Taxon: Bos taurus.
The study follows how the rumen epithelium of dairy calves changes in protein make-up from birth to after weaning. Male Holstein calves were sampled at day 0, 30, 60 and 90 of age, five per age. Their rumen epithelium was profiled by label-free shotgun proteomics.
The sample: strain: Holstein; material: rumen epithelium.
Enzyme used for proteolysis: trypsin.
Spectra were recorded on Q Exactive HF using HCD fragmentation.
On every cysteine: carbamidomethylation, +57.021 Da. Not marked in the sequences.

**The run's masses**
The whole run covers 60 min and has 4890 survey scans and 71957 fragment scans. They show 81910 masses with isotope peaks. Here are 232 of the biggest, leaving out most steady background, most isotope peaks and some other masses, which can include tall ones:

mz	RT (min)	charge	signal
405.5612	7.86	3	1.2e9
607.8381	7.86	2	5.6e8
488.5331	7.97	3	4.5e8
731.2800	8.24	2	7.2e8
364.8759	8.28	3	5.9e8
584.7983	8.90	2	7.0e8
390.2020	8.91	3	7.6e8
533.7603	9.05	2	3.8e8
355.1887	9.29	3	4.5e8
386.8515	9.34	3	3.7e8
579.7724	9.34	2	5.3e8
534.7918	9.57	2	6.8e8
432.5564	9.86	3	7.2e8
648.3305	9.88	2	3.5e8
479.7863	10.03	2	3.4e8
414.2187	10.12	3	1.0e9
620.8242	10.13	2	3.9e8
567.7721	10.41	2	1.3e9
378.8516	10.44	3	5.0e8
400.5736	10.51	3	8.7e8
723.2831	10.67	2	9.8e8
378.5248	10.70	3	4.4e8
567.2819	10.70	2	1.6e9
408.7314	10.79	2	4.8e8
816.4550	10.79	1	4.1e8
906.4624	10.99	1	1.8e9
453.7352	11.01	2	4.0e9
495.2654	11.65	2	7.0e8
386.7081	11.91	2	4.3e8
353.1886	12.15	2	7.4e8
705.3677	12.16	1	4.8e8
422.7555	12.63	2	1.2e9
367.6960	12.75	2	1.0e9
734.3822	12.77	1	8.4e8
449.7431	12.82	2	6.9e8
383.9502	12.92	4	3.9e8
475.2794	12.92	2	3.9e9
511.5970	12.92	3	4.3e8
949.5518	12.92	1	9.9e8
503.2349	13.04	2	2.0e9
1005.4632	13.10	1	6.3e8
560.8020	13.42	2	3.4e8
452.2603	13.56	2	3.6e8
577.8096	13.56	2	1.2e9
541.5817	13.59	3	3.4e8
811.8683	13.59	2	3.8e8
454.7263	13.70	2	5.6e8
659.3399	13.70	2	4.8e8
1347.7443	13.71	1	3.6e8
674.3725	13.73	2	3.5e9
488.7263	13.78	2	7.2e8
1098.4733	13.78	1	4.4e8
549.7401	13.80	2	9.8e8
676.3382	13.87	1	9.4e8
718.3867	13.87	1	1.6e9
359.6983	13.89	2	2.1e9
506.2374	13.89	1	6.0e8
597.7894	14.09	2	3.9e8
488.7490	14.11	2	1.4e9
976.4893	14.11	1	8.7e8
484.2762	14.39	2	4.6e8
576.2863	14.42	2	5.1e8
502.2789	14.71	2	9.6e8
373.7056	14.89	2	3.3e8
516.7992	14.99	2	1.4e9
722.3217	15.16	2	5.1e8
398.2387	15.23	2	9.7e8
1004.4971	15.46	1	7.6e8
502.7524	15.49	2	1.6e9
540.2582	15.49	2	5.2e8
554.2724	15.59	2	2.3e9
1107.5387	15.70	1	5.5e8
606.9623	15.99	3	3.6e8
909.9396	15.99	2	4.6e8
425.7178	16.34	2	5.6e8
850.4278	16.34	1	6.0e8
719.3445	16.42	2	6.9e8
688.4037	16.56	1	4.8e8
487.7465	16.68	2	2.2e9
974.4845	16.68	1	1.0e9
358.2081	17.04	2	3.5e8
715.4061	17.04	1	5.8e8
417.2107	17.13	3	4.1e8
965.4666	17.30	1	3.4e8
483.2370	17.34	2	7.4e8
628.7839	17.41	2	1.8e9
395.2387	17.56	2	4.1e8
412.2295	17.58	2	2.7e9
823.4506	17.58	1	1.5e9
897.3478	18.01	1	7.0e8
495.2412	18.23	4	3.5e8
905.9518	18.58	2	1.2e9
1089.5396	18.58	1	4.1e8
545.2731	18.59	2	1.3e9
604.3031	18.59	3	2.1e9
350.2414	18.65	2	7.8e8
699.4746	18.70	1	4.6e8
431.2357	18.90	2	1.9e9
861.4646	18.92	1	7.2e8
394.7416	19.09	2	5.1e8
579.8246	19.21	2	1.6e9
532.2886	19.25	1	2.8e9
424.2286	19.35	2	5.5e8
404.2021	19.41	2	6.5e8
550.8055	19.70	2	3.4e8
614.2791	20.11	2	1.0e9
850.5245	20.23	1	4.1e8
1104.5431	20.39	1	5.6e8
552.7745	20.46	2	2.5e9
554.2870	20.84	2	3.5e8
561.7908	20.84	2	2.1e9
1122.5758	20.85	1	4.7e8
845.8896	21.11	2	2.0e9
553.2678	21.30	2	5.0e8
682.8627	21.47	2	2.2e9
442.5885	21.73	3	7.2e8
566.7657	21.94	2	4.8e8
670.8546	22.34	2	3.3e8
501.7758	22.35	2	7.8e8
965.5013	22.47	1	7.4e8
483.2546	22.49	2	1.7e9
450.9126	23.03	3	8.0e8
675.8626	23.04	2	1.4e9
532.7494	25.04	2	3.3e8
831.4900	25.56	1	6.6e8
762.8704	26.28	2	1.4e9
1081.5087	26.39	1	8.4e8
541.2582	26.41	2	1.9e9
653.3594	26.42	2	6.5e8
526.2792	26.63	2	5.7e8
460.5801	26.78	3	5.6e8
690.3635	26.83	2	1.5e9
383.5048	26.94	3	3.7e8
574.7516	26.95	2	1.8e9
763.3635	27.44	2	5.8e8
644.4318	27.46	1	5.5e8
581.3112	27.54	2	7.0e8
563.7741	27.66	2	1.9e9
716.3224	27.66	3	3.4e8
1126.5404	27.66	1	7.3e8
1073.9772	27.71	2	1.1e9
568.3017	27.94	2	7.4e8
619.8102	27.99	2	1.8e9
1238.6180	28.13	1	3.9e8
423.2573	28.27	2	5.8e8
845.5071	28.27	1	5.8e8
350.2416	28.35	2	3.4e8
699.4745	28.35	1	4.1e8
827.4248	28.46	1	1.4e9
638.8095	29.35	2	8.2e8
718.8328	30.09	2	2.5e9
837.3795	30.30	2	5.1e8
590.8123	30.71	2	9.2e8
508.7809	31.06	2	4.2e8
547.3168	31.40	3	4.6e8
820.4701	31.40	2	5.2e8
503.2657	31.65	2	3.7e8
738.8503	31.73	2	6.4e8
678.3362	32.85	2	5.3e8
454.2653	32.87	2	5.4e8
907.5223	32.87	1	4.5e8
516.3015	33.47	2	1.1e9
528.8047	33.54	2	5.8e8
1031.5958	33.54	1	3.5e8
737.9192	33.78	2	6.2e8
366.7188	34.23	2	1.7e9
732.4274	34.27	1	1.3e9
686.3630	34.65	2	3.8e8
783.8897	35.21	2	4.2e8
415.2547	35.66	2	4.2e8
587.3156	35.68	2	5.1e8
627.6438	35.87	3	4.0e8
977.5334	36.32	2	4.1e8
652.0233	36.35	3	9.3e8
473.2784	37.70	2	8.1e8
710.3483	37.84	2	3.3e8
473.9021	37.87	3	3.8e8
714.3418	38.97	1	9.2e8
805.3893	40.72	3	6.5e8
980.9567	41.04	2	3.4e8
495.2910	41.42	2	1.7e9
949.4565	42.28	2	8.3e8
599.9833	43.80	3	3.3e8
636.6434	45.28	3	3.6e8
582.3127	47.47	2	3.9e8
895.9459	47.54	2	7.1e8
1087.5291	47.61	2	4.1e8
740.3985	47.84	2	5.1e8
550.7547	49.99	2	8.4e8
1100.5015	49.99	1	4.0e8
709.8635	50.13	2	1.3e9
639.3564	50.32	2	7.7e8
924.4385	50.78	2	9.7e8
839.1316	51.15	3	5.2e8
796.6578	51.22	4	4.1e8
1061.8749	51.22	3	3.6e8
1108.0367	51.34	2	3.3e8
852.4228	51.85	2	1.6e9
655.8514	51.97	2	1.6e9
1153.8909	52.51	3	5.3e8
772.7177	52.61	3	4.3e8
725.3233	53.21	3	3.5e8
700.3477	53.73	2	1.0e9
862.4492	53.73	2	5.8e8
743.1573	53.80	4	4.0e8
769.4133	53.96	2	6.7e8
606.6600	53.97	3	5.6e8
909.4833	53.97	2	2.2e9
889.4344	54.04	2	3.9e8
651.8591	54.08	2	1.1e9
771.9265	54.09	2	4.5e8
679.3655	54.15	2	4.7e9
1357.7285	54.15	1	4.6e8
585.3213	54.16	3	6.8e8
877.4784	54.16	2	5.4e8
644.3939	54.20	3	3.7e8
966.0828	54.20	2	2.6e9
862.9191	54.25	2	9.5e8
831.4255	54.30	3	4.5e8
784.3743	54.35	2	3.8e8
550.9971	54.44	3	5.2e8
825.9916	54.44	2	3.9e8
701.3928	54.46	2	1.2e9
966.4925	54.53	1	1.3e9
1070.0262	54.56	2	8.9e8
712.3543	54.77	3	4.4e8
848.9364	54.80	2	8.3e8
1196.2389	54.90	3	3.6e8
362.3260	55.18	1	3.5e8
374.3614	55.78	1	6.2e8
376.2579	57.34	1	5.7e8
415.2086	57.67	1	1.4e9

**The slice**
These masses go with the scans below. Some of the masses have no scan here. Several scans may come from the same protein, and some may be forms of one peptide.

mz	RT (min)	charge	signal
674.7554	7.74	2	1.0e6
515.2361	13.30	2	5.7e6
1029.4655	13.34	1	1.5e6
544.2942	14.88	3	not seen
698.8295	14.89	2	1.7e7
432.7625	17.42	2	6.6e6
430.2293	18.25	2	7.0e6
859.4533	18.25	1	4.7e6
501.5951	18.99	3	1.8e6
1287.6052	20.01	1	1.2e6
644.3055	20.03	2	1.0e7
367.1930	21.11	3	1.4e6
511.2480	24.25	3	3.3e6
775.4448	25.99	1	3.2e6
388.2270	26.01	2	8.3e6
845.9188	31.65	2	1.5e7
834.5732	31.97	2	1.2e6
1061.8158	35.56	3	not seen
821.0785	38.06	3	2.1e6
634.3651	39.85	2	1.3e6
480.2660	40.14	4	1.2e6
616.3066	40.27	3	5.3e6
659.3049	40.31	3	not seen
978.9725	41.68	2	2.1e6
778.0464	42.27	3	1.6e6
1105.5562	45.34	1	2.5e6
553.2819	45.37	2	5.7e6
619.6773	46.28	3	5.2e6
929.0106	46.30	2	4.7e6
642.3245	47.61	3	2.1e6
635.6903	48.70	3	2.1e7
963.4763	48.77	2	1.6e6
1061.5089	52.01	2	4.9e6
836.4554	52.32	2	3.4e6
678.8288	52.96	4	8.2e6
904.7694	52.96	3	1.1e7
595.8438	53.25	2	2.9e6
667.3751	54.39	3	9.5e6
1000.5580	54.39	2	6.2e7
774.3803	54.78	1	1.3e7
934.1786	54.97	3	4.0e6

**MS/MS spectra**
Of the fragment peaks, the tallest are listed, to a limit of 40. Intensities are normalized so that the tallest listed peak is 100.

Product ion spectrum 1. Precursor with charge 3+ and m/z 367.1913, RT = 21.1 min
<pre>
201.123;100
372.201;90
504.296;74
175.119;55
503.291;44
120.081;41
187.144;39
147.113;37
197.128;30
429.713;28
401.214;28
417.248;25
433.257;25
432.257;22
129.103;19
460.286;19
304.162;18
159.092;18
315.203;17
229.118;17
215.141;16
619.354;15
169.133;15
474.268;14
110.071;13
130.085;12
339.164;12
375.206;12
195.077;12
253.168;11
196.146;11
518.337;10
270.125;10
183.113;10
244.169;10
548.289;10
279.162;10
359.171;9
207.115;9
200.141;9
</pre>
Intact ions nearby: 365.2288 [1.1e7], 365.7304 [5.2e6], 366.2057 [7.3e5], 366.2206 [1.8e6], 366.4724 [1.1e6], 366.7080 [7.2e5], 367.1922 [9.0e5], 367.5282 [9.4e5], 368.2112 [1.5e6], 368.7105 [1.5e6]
Match: QLDWRPER
P(correct): 0.99
Interpreted peaks: immonium W (159.09); y1 (175.12); y4++ (279.16); y2 (304.16); b3-H2O (339.16); y5++ (372.20); y3 (401.21); y6++ (429.71)

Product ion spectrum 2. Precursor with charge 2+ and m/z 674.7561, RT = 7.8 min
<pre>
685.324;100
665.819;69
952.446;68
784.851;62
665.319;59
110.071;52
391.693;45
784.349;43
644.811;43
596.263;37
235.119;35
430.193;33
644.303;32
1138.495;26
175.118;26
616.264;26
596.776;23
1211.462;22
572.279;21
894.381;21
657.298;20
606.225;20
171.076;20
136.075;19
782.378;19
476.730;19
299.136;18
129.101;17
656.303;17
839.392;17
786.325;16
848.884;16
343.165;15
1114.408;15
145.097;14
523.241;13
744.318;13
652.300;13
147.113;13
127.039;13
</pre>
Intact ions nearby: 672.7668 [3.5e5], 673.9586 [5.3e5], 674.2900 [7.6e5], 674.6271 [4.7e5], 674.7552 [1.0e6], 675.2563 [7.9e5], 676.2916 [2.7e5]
Match: HPCNASMECDK
P(correct): 0.90
Interpreted peaks: immonium H (110.07); y1-H2O (129.10); y1 (147.11); b2 (235.12); y10++ (606.23); y9 (1114.41); y10 (1211.46)

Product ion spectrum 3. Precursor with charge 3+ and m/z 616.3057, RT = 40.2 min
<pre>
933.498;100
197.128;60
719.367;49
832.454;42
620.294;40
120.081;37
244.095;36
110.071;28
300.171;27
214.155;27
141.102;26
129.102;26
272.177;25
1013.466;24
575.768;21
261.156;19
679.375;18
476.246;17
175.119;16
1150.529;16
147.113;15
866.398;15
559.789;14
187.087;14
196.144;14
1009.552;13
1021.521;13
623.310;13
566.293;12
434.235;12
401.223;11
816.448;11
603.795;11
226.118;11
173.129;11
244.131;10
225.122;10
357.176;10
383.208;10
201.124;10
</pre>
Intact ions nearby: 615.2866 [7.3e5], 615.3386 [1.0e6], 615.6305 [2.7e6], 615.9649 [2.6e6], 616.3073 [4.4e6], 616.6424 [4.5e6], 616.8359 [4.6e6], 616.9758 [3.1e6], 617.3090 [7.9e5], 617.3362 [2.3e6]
Match: QIDQVLHFNEFSQNK
P(correct): 0.99
Interpreted peaks: immonium H (110.07); immonium F (120.08); y1-H2O (129.10); y1 (147.11); a2 (214.16); b2-NH3 (225.12); y2-NH3 (244.13); y2 (261.16); b3 (357.18); y4 (476.25); b5-H2O (566.29); y9++ (575.77); b10-H2O++ (603.80); y5 (623.31); b6-H2O (679.38); y7 (866.40); y8 (1013.47); y9 (1150.53)

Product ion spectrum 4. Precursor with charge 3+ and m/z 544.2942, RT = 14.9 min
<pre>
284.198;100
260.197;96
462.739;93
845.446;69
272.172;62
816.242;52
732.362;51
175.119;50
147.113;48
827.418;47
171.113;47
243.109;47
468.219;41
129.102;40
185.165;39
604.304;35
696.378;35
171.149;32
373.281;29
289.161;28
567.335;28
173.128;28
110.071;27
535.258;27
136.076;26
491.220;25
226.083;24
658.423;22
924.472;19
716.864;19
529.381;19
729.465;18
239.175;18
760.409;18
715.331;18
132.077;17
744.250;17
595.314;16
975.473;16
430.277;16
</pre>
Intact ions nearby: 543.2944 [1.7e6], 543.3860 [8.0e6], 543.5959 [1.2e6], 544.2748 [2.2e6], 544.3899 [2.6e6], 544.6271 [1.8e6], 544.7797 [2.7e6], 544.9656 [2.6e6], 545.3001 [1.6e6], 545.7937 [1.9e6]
Match: VVDKDSEEAEIIRK
P(correct): 0.90
Interpreted peaks: y1-H2O (129.10); y1 (147.11); a2 (171.15); y4 (529.38); y10++ (595.31); y5 (658.42); y12++ (716.86); y6 (729.47)

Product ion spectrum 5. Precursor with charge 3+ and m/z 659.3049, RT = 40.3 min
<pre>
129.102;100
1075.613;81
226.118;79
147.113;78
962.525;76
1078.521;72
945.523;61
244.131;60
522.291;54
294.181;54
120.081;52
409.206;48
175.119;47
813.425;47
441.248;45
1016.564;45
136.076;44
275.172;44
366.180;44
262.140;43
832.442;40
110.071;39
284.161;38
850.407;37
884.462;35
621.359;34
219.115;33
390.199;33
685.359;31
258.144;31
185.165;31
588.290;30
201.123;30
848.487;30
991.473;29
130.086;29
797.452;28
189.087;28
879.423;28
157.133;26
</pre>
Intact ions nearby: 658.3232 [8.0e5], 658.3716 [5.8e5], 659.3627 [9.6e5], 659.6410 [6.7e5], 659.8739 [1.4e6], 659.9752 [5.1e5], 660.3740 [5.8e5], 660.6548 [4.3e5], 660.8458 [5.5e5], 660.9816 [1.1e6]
Match: VSCTHFQCAAGAFSYLR via the M+1 peak
P(correct): 0.85
Interpreted peaks: immonium H (110.07); immonium F (120.08); immonium Y (136.08); y1 (175.12); y5 (685.36); y7 (813.43); y8 (884.46)

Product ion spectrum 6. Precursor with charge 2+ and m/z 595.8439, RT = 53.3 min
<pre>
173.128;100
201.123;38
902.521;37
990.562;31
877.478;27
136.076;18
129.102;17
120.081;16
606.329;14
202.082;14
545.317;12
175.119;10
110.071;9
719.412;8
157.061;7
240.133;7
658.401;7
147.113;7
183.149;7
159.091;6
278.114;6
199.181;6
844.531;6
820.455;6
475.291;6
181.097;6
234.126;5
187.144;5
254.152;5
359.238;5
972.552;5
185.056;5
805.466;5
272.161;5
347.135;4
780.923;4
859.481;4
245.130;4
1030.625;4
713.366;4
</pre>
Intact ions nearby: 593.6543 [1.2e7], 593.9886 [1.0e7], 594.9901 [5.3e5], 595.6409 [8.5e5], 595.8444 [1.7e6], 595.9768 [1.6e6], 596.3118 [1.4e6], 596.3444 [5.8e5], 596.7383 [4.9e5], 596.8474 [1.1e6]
Match: TVLGTIMNTIK
P(correct): 0.99
Interpreted peaks: y1-H2O (129.10); y1 (147.11); a2 (173.13); b2 (201.12); int. IM (245.13); int. LGT-H2O (254.15); int. LGT (272.16); y4 (475.29); y10++ (545.32); y5 (606.33); y6 (719.41); y7 (820.46); y8-H2O (859.48); y8 (877.48); y9-H2O (972.55); y9 (990.56)

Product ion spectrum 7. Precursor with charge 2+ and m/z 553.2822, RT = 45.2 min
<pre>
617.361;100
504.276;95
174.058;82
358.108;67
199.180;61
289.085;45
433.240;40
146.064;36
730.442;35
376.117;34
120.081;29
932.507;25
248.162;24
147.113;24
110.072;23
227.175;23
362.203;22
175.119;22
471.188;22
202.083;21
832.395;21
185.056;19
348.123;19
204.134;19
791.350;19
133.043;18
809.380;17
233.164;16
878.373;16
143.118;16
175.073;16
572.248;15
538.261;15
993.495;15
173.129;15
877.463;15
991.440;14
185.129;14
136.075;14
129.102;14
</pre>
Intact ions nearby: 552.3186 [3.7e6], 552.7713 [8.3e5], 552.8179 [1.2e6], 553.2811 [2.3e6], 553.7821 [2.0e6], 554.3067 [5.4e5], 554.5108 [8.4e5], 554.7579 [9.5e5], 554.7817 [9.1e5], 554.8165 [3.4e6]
Match: (ac)-MDSLIAANTK
P(correct): 0.99
Interpreted peaks: y1-H2O (129.10); a1 (146.06); y1 (147.11); b1 (174.06); int. IA (185.13); int. LI-CO (199.18); int. LI (227.18); y2 (248.16); b2 (289.09); a3 (348.12); b3-H2O (358.11); y3 (362.20); b3 (376.12); y4 (433.24); b4-H2O (471.19); y5 (504.28); y6 (617.36); y7 (730.44); y9 (932.51)

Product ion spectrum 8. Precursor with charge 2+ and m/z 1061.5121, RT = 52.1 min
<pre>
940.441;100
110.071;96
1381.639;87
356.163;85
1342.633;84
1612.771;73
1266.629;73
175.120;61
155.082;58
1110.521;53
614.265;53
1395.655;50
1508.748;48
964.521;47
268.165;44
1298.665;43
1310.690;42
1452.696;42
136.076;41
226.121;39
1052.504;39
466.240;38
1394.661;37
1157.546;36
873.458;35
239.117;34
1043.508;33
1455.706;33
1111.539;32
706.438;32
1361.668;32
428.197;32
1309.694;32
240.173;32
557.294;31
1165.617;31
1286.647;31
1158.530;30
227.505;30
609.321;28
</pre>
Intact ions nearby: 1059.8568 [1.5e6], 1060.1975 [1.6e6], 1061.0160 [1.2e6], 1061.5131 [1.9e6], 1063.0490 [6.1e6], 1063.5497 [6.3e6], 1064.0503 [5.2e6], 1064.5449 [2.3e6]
Match: FLESHLDDAEPYLLTMAR via the M+1 peak
P(correct): 0.55
Runners-up: AGYAFRQAYEPCLERYK [0.15]
Different peptides fit this precursor.
Interpreted peaks for the leading candidate: immonium H (110.07); immonium Y (136.08); y1 (175.12); y8 (964.52); p-NH3++ (1052.50); y12 (1394.66); y12 isotope (1395.66)

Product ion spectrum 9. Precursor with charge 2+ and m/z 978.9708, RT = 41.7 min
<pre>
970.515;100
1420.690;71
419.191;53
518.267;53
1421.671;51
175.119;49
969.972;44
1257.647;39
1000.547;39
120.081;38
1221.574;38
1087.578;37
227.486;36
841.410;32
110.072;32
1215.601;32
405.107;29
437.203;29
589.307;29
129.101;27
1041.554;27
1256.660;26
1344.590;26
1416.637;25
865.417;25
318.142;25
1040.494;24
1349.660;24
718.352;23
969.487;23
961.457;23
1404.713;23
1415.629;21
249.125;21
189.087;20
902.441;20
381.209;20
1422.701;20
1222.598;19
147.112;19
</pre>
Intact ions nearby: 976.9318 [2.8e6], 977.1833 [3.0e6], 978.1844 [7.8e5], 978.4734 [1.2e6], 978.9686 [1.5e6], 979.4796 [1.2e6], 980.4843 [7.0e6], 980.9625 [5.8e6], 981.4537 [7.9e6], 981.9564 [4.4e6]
Match: STFTVAQNELFEAHYAK via the M+1 peak
P(correct): 0.55
Runners-up: STFTVAQ(deam)NELFEAHYAK [0.30]
The 1 Da shift has two readings: isotope or deamidation.
Interpreted peaks for the leading candidate: immonium H (110.07); immonium F (120.08); y1-H2O (129.10); y1 (147.11); b2 (189.09); int. TF (249.13); b3-H2O (318.14); y3 (381.21); b4-H2O (419.19); b4 (437.20); y4 (518.27); y5 (589.31); y6 (718.35); y7 (865.42); p-H2O++ (969.49); p-NH3++ (969.97); y10 (1221.57); y11 (1349.66); y12 (1420.69); b13-NH3 (1421.67)

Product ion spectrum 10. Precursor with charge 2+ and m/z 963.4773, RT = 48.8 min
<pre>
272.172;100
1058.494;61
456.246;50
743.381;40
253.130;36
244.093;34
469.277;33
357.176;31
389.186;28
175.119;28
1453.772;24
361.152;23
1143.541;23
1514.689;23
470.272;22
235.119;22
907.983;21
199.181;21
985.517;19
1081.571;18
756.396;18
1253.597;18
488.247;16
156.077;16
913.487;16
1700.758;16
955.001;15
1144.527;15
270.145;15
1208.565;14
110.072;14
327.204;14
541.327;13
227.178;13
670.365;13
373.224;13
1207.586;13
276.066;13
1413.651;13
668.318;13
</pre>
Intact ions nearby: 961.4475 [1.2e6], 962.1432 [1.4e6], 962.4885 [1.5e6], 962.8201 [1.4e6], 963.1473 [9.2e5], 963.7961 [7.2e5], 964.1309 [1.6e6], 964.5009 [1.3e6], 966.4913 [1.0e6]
Match: IISVTCSFFN(deam)SQAPTPR
P(correct): 0.35
Runners-up: IISVTCSFFNSQAPTPR via the M+1 peak [0.15]
The 1 Da shift has two readings: isotope or deamidation.
Interpreted peaks for the leading candidate: y1 (175.12); a2 (199.18); b2 (227.18); int. APT (270.15); y2 (272.17); int. VTC (361.15); y3 (373.22); y4 (470.27); b7-H2O (743.38); y7 (756.40)

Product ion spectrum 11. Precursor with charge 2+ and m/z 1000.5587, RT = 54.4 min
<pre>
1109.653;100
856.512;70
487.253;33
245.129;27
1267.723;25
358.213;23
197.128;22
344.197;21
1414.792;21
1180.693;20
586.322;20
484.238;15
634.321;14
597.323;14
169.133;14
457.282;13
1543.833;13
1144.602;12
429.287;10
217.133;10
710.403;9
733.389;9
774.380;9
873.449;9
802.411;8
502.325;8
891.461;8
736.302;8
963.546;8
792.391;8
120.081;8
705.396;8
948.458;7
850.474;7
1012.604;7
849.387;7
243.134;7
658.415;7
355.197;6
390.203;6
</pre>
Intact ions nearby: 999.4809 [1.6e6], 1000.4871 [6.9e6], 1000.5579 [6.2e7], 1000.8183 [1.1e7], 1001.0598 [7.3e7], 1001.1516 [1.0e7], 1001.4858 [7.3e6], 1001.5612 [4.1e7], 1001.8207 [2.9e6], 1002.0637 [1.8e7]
Match: VPFLEFSAPGVPTGVELLK
P(correct): 0.99
Interpreted peaks: immonium F (120.08); a2 (169.13); b2 (197.13); int. PF-CO (217.13); int. LE (243.13); int. PF (245.13); b3 (344.20); int. GVPT (355.20); int. PFL (358.21); int. FLE (390.20); a4 (429.29); b4 (457.28); int. PTGVE (484.24); int. PFLE (487.25); y4 (502.33); b5 (586.32); int. PTGVEL (597.32); int. PFLEF (634.32); y6 (658.42); a6 (705.40); b6 (733.39); b7-H2O (802.41); y8 (856.51); b8-H2O (873.45); b8 (891.46); y10 (1012.60); y11 (1109.65); b11 (1144.60); y12 (1180.69); y13 (1267.72); y14 (1414.79); y15 (1543.83)

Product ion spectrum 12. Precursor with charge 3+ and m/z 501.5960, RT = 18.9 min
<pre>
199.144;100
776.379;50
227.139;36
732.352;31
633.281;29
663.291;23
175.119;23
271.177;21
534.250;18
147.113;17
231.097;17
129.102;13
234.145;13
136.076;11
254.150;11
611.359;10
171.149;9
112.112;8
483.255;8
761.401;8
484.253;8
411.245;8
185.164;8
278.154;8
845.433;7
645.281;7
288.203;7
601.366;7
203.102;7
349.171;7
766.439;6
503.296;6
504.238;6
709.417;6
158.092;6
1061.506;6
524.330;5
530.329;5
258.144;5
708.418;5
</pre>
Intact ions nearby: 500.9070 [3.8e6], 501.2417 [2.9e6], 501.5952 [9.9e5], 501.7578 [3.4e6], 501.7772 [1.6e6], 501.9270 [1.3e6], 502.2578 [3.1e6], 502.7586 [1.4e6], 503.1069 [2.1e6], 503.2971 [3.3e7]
Match: VVDKDSEEAEIIR
P(correct): 0.99
Interpreted peaks: y1-NH3 (158.09); a2 (171.15); y1 (175.12); b2 (199.14); y2-NH3 (271.18); y2 (288.20); y4 (530.33); y5 (601.37); y9 (1061.51)
Probable co-eluting peptide: QEYDEAGPSIVHR (3+, m/z 500.91): y3 (411.25); y4 (524.33); y5 (611.36); y6 (708.42)

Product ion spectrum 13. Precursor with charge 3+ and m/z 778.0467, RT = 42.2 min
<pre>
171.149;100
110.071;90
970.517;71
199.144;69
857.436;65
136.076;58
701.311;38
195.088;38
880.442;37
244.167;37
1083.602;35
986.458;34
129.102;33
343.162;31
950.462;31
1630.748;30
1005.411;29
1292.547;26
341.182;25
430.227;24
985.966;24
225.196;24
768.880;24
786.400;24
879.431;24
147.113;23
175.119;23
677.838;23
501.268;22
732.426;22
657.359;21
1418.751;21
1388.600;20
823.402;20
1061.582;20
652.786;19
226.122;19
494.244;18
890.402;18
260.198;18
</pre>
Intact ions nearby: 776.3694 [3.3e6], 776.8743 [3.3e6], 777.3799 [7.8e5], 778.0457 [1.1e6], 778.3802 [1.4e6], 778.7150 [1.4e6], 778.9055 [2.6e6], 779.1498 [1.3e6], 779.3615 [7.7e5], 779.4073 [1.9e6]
Match: VVYPDKPQLGMVDCWYHPK
P(correct): 0.90
Interpreted peaks: immonium H (110.07); y1-H2O (129.10); immonium Y (136.08); y1 (147.11); a2 (171.15); b2 (199.14); y2 (244.17); int. PDK (341.18); y6 (890.40); y16++ (985.97); y7 (1005.41); y10 (1292.55); y11-NH3 (1388.60); y13 (1630.75)

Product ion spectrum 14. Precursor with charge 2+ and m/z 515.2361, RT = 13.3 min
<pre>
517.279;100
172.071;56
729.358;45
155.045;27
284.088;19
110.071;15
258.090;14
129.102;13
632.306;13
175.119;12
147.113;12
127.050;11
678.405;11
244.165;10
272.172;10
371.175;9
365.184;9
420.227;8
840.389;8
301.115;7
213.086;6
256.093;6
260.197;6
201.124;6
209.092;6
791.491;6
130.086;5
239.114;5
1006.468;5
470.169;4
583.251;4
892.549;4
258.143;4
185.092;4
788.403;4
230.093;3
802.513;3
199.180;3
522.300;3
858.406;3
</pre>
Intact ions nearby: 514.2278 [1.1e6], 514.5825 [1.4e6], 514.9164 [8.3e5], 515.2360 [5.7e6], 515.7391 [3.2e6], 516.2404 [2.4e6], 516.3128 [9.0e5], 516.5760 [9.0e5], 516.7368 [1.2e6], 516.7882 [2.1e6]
Match: GNEPDPCLK
P(correct): 0.99
Interpreted peaks: y1-H2O (129.10); y1-NH3 (130.09); y1 (147.11); b2-NH3 (155.05); b2 (172.07); int. PD-CO (185.09); int. PD (213.09); int. PC (258.09); y2 (260.20); b3-NH3 (284.09); b3 (301.12); y6++ (365.18); int. PCL (371.18); y3 (420.23); int. PDPC (470.17); y4 (517.28); int. PDPCL (583.25); y5 (632.31); y6 (729.36); y7-H2O (840.39); y7 (858.41)

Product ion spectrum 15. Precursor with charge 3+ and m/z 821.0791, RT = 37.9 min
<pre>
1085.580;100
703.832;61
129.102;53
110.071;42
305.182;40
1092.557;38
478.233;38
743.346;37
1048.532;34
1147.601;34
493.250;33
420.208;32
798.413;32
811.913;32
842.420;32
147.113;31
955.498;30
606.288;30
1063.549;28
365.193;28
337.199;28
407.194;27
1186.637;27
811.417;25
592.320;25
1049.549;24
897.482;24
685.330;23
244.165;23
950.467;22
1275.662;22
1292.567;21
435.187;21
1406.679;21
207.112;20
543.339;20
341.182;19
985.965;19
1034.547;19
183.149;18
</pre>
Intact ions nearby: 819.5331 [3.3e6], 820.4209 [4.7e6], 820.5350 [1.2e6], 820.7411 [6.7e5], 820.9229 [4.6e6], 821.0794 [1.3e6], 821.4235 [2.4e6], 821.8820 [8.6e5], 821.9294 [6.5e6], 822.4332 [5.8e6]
Match: KVVYPDKPQLGMVDCWYHPK via the M+1 peak
P(correct): 0.60
Interpreted peaks: immonium H (110.07); y1-H2O (129.10); y1 (147.11); y2 (244.17); b16-NH3++ (950.47); y16++ (985.97); y10 (1292.57)

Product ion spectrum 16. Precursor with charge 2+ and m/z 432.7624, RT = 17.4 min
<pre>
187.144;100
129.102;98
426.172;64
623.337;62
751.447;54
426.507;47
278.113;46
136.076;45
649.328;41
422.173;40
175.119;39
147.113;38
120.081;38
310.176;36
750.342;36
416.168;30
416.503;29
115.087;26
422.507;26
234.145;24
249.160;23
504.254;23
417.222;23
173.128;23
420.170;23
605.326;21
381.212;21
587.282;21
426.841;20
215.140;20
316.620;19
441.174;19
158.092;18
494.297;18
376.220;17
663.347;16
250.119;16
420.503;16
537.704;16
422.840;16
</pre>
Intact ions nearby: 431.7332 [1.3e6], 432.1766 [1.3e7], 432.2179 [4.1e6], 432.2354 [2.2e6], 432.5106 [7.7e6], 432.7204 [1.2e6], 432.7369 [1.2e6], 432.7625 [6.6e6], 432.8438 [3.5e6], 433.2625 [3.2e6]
Match: IKELFSK
P(correct): 0.99
Interpreted peaks: immonium F (120.08); y1-H2O (129.10); y1 (147.11); y2 (234.15); y6++ (376.22); y3 (381.21); y4 (494.30); y5-H2O (605.33); y5 (623.34); y6 (751.45)

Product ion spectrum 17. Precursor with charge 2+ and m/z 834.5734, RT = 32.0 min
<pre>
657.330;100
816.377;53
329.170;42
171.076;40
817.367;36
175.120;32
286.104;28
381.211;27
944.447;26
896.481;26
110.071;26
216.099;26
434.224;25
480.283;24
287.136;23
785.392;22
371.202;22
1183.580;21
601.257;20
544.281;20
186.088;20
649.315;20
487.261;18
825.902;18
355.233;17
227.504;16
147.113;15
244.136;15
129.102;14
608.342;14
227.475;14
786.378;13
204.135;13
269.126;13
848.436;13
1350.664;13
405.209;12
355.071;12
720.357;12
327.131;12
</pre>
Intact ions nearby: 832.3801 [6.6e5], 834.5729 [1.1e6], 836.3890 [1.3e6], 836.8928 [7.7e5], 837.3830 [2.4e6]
Match: not identified

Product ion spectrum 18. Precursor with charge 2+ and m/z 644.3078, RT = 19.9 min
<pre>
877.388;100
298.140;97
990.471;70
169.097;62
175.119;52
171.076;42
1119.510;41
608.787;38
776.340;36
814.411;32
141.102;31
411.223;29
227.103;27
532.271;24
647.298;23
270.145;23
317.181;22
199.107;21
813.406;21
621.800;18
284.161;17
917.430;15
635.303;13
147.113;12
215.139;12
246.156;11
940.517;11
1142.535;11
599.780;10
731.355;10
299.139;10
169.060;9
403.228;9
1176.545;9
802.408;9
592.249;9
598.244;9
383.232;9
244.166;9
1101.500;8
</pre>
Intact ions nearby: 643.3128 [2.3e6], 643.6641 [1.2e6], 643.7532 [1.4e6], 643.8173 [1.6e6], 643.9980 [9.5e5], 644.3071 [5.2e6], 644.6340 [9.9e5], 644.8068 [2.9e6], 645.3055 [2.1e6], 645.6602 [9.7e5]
Match: ELQDAQELDAR
P(correct): 0.90
Interpreted peaks: y1 (175.12); a2 (215.14); y2 (246.16); p-H2O++ (635.30); y7 (802.41); y8 (917.43)

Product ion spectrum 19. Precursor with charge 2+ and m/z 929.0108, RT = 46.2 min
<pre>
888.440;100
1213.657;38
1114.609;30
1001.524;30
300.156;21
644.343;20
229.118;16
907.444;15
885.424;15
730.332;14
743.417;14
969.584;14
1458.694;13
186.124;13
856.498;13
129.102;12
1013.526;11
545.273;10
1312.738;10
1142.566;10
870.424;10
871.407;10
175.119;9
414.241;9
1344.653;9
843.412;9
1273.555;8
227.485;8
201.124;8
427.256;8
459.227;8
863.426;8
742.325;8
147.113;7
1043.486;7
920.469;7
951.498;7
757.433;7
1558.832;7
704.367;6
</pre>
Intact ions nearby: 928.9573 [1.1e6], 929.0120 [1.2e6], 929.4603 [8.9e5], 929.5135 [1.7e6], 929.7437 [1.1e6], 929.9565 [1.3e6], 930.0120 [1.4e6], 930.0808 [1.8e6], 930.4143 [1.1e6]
Match: GKLDMVVLLPSGSADNLK
P(correct): 0.99
Interpreted peaks: y1-H2O (129.10); y1 (147.11); b2 (186.12); int. LD-CO (201.12); int. LD (229.12); b4 (414.24); int. LDMV (459.23); b5 (545.27); b6 (644.34); y7 (704.37); b7 (743.42); b8 (856.50); y9-H2O (870.42); y9-NH3 (871.41); y9 (888.44); b9 (969.58); y10 (1001.52); y11 (1114.61); y12 (1213.66); y13 (1312.74); y15 (1558.83)

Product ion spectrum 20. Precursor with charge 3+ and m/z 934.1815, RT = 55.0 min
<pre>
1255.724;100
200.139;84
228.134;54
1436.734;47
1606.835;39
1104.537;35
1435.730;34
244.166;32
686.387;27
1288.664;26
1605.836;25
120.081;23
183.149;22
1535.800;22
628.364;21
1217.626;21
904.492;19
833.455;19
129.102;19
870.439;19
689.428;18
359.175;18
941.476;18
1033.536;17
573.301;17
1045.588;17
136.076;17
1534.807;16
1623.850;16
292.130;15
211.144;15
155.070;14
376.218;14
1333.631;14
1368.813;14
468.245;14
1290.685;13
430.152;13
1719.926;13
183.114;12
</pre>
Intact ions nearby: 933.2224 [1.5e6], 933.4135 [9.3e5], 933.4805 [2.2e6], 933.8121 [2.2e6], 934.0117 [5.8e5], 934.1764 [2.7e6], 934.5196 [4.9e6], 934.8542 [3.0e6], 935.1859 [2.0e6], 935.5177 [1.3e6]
Match: NPTLFIFAENDAVIPLEQVSLLTQK
P(correct): 0.90
Interpreted peaks: immonium F (120.08); y1-H2O (129.10); y3 (376.22); int. PLEQ (468.25); b5 (573.30); y11++ (628.36); b6 (686.39); b7 (833.46); b8 (904.49); b9 (1033.54); y9 (1045.59); y11 (1255.72); b12 (1333.63); y12 (1368.81)

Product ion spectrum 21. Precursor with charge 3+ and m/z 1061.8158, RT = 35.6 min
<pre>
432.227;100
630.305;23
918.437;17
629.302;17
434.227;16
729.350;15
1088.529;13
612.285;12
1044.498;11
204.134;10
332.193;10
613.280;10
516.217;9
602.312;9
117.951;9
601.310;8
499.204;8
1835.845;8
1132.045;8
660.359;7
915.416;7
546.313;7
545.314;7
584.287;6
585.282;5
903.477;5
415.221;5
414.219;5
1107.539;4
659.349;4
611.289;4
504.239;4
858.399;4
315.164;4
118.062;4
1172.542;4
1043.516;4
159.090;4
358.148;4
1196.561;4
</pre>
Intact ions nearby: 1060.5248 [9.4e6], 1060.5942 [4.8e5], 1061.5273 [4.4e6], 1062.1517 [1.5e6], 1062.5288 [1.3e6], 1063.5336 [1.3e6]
Match: SEGSSCALESPGSVPVGICHGSLGEPQGN(deam)QGK
P(correct): 0.85
Interpreted peaks: y2 (204.13); y3-NH3 (315.16); y3 (332.19); y5 (504.24); y7 (729.35); y8 (858.40); y9 (915.42); y18++ (918.44); y22++ (1088.53); y23++ (1132.05); y12 (1172.54); y24++ (1196.56); y18 (1835.85)

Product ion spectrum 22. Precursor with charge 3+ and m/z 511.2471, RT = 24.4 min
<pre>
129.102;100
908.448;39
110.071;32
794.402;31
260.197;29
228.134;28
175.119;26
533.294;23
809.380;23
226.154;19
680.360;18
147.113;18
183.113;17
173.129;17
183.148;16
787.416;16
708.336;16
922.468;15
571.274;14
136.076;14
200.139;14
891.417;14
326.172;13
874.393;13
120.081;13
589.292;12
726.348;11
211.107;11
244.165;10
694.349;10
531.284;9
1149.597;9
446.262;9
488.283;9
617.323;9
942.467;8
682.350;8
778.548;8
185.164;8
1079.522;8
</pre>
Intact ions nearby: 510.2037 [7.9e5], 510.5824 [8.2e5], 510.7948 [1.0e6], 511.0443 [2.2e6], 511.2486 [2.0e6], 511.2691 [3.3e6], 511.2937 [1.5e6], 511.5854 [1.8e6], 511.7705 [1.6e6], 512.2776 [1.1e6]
Match: KAESGWFHVEEGR
P(correct): 0.90
Interpreted peaks: immonium H (110.07); immonium F (120.08); y1 (175.12); b2-NH3 (183.11); b2 (200.14); y5-H2O (571.27); y5 (589.29); y6-H2O (708.34); y6 (726.35)

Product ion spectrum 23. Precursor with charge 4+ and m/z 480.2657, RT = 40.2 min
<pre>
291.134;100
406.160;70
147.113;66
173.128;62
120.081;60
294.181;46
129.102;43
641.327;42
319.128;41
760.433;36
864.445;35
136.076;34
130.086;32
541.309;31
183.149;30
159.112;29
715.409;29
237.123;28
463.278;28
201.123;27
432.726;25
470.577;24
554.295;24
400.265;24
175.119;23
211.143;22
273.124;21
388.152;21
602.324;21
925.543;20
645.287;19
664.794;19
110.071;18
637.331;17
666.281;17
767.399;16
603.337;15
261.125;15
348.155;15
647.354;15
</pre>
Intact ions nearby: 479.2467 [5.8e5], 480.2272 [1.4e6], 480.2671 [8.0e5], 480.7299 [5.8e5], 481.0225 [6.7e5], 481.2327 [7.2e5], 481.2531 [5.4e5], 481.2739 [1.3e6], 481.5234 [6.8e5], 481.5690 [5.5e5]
Match: VTEELAAATAQVSHLHLK
P(correct): 0.60
Interpreted peaks: immonium H (110.07); y1-H2O (129.10); y1-NH3 (130.09); y1 (147.11); a2 (173.13); b2 (201.12); b8-H2O (767.40)

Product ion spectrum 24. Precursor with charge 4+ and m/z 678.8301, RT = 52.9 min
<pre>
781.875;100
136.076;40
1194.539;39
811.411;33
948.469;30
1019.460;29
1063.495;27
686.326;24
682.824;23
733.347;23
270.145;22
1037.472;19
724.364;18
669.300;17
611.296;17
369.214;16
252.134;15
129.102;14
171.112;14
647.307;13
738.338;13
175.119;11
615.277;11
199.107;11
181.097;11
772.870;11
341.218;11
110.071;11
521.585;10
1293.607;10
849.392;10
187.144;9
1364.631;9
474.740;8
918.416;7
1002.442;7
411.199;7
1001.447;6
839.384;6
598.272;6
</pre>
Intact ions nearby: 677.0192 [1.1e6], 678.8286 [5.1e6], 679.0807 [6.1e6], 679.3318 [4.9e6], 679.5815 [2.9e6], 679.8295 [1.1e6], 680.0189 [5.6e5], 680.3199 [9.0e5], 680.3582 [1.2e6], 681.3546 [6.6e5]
Match: KNPMTNYSTIPTAVMDHSISAFMR
P(correct): 0.99
Interpreted peaks: immonium H (110.07); immonium Y (136.08); int. AV (171.11); y1 (175.12); int. PT-H2O (181.10); int. PT (199.11); int. PTA-H2O (252.13); int. PTA (270.15); int. PTAV (369.21); y8++ (474.74); y14+++ (521.59); y5 (611.30); int. PTAVMD (615.28); y11++ (647.31); b6-NH3 (669.30); y12++ (682.82); b6 (686.33); y13++ (733.35); y14-H2O++ (772.87); y14++ (781.88); y7 (811.41); b7 (849.39); b8-H2O (918.42); y8 (948.47); b9-H2O (1019.46); b9 (1037.47); y9 (1063.50); y10 (1194.54); y11 (1293.61); y12 (1364.63)

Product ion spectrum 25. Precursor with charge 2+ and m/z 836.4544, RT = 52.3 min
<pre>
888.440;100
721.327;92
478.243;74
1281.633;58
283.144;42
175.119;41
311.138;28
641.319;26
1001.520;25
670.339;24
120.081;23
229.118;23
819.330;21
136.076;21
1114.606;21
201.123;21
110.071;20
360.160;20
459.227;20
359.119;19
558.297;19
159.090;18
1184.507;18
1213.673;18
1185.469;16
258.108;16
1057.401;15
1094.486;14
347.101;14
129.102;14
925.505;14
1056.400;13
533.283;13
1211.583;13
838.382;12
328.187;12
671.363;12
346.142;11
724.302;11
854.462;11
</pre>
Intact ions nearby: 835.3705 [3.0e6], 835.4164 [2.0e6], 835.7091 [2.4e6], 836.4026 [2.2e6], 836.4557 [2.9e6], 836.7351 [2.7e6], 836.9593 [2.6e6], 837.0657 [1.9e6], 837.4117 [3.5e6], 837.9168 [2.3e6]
Relative to scan 19, this peptide measures about 185.11 Da lighter. Recurring here: scan 19's y9, y10, y11 and y12. Shifted by that mass: scan 19's b5 to 360.16 (b3 here), b6 to 459.23 (b4 here), b7 to 558.30 (b5 here).
Match: LDMVVLLPSGSADNLK
P(correct): 0.90
Interpreted peaks: y1-H2O (129.10); a2 (201.12); b2 (229.12); int. DMV (346.14); b3 (360.16); b4 (459.23); b5 (558.30); y9 (888.44); y10 (1001.52); y11 (1114.61); y12 (1213.67)
Probable co-eluting peptide: FYVNLLCGEEPGSDAALHFNPR (3+, m/z 836.06): y1 (175.12); b2 (311.14); y4 (533.28); y5 (670.34); y7 (854.46); y8 (925.51); y12 (1281.63)

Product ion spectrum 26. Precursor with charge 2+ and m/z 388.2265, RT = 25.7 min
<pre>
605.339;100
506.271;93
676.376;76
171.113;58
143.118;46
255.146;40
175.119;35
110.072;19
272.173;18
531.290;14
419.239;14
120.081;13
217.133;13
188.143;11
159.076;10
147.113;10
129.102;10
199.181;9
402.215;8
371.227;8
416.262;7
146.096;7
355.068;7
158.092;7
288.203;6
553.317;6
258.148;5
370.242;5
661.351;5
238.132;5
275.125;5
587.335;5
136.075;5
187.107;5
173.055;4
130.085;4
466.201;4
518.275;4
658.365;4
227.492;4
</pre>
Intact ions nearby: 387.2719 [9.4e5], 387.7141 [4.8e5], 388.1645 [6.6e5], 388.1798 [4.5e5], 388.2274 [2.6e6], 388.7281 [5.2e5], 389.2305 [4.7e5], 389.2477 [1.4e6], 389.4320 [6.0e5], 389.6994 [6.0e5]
Match: VAVSFPR
P(correct): 0.99
Interpreted peaks: immonium F (120.08); a2 (143.12); y1-NH3 (158.09); b2 (171.11); y1 (175.12); int. VS (187.11); y2-NH3 (255.15); y2 (272.17); y3-NH3 (402.22); y3 (419.24); y4 (506.27); y5 (605.34); y6-H2O (658.37); y6 (676.38)

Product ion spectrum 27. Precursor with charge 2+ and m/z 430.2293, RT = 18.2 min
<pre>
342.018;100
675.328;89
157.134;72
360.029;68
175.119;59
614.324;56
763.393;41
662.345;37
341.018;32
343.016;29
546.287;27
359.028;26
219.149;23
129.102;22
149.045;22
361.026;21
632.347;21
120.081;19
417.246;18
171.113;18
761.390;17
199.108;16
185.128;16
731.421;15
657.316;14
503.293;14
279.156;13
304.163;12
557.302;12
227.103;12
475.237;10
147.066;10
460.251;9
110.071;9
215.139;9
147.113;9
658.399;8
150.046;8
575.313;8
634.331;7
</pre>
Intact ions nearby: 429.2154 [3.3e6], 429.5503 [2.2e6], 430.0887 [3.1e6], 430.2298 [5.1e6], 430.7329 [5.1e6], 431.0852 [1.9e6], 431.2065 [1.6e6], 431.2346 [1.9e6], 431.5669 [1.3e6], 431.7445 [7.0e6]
Match: ALEELER
P(correct): 0.95
Interpreted peaks: a2 (157.13); y1 (175.12); b2 (185.13); y2 (304.16); y3 (417.25); y4 (546.29); y5-H2O (657.32); y5 (675.33)

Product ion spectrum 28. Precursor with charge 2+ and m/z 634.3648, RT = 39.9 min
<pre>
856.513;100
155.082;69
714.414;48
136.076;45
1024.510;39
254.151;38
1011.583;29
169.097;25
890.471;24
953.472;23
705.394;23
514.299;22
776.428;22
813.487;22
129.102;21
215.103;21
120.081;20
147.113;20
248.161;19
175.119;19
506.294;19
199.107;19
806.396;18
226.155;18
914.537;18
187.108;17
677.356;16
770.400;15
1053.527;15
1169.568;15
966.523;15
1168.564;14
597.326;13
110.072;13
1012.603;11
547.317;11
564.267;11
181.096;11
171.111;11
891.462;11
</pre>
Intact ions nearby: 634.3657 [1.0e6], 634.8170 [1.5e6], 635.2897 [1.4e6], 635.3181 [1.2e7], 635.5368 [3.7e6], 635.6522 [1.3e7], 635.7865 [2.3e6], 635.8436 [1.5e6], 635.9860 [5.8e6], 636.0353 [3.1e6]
Match: SAPGVPTGVELLK
P(correct): 0.70
Runners-up: PTGRSVGRPKGR [0.10]
Different peptides fit this precursor.
Interpreted peaks for the leading candidate: y1-H2O (129.10); y1 (147.11); y8 (856.51); y10 (1012.60)

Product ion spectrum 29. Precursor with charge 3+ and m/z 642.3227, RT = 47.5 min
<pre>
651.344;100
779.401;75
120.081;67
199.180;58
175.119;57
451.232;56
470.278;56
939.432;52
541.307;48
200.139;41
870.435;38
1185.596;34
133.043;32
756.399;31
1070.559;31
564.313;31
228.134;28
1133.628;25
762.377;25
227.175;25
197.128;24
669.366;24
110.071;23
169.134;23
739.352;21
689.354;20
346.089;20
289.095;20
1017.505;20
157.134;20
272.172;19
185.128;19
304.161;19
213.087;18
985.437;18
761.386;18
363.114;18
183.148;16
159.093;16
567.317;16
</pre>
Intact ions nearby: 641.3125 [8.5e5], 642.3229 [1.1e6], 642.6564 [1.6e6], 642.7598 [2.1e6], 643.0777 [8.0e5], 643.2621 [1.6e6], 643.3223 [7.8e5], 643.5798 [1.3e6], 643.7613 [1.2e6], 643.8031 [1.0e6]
Match: IISVTCSFFNSQAPTPR
P(correct): 0.99
Interpreted peaks: immonium F (120.08); immonium C(cam) (133.04); y1 (175.12); a2 (199.18); b2 (227.18); y2 (272.17); y4 (470.28); y5 (541.31); y6 (669.37); y7 (756.40); b7 (761.39); y8 (870.44); y9 (1017.51)

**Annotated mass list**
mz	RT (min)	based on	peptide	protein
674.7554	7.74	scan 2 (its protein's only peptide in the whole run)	HPCNASMECDK	ZNF330 (rests on one peptide)
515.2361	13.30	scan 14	GNEPDPCLK	SERPINB12
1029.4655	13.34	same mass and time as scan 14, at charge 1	GNEPDPCLK	SERPINB12
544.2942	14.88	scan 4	VVDKDSEEAEIIRK	PARP1
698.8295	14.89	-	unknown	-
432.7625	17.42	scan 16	IKELFSK	SERPINB12
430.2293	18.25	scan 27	ALEELER	SERPINB12
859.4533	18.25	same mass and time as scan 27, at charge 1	ALEELER	SERPINB12
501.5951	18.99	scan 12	VVDKDSEEAEIIR	PARP1
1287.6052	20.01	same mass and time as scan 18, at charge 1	ELQDAQELDAR	PTPN23
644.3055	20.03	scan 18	ELQDAQELDAR	PTPN23
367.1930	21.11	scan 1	QLDWRPER	HTATSF1
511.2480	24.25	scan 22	KAESGWFHVEEGR	HTATSF1
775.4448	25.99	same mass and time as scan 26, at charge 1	VAVSFPR	SERPINB12
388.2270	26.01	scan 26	VAVSFPR	SERPINB12
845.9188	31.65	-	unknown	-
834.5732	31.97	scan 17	unknown	-
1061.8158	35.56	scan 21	SEGSSCALESPGSVPVGICHGSLGEPQGN(deam)QGK	FETUB
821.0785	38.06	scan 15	KVVYPDKPQLGMVDCWYHPK via the M+1 peak (uncertain)	PARP1, if the peptide is right
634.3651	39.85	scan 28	SAPGVPTGVELLK (uncertain)	SULT1A1, if the peptide is right
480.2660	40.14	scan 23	VTEELAAATAQVSHLHLK (uncertain)	FKBP15, if the peptide is right
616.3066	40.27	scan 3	QIDQVLHFNEFSQNK	SERPINB12
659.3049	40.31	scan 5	VSCTHFQCAAGAFSYLR via the M+1 peak	PTPN23
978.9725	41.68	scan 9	STFTVAQNELFEAHYAK via the M+1 peak (uncertain)	SULT1A1
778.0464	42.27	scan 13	VVYPDKPQLGMVDCWYHPK	PARP1
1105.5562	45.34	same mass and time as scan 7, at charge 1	(ac)-MDSLIAANTK	SERPINB12
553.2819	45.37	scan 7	(ac)-MDSLIAANTK	SERPINB12
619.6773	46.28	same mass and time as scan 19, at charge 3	GKLDMVVLLPSGSADNLK	SERPINB12
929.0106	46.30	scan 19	GKLDMVVLLPSGSADNLK	SERPINB12
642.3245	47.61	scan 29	IISVTCSFFNSQAPTPR	FETUB
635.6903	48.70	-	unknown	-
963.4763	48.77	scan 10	IISVTCSFFN(deam)SQAPTPR (only a guess)	FETUB, if the peptide is right
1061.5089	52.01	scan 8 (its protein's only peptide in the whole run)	FLESHLDDAEPYLLTMAR via the M+1 peak (uncertain)	TERF2, if the peptide is right (rests on one peptide)
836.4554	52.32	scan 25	LDMVVLLPSGSADNLK	SERPINB12
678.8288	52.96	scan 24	KNPMTNYSTIPTAVMDHSISAFMR	SULT1A1
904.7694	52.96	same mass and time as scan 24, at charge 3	KNPMTNYSTIPTAVMDHSISAFMR	SULT1A1
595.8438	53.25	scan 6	TVLGTIMNTIK	FKBP15
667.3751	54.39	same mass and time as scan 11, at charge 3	VPFLEFSAPGVPTGVELLK	SULT1A1
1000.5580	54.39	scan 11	VPFLEFSAPGVPTGVELLK	SULT1A1
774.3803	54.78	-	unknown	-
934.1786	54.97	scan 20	NPTLFIFAENDAVIPLEQVSLLTQK	CMBL

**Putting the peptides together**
- Scans 1 and 22: 2 peptides of 17S U2 SnRNP complex component HTATSF1 (HTATSF1, A0A3Q1ML81). These scans cover residues 119-131 and 246-253 of its 773 residues.
- Scans 3, 7, 14, 16, 19, 25, 26 and 27: 8 peptides of Serpin family B member 12 (SERPINB12, E1BDF5). These scans cover residues 1-10, 53-76, 190-196, 270-294 and 315-321 of its 425 residues.
- Scans 4, 12 and 13: 3 peptides of Poly [ADP-ribose] polymerase 1 (PARP1, P18493). These scans cover residues 146-164 and 805-818 of its 1016 residues. Scan 15 may belong here too.
- Scans 5 and 18: 2 peptides of Tyrosine-protein phosphatase non-receptor type 23 (PTPN23, E1BIU7). These scans cover residues 142-158 and 1178-1188 of its 1617 residues.
- Scans 9, 11 and 24: 3 peptides of Sulfotransferase 1A1 (SULT1A1, P50227). These scans cover residues 79-97, 234-257 and 266-282 of its 295 residues. Scan 28 may belong here too.
- Scans 21 and 29: 2 peptides of Fetuin-B (FETUB, Q58D62). These scans cover residues 220-268 of its 387 residues. Scan 10 may belong here too.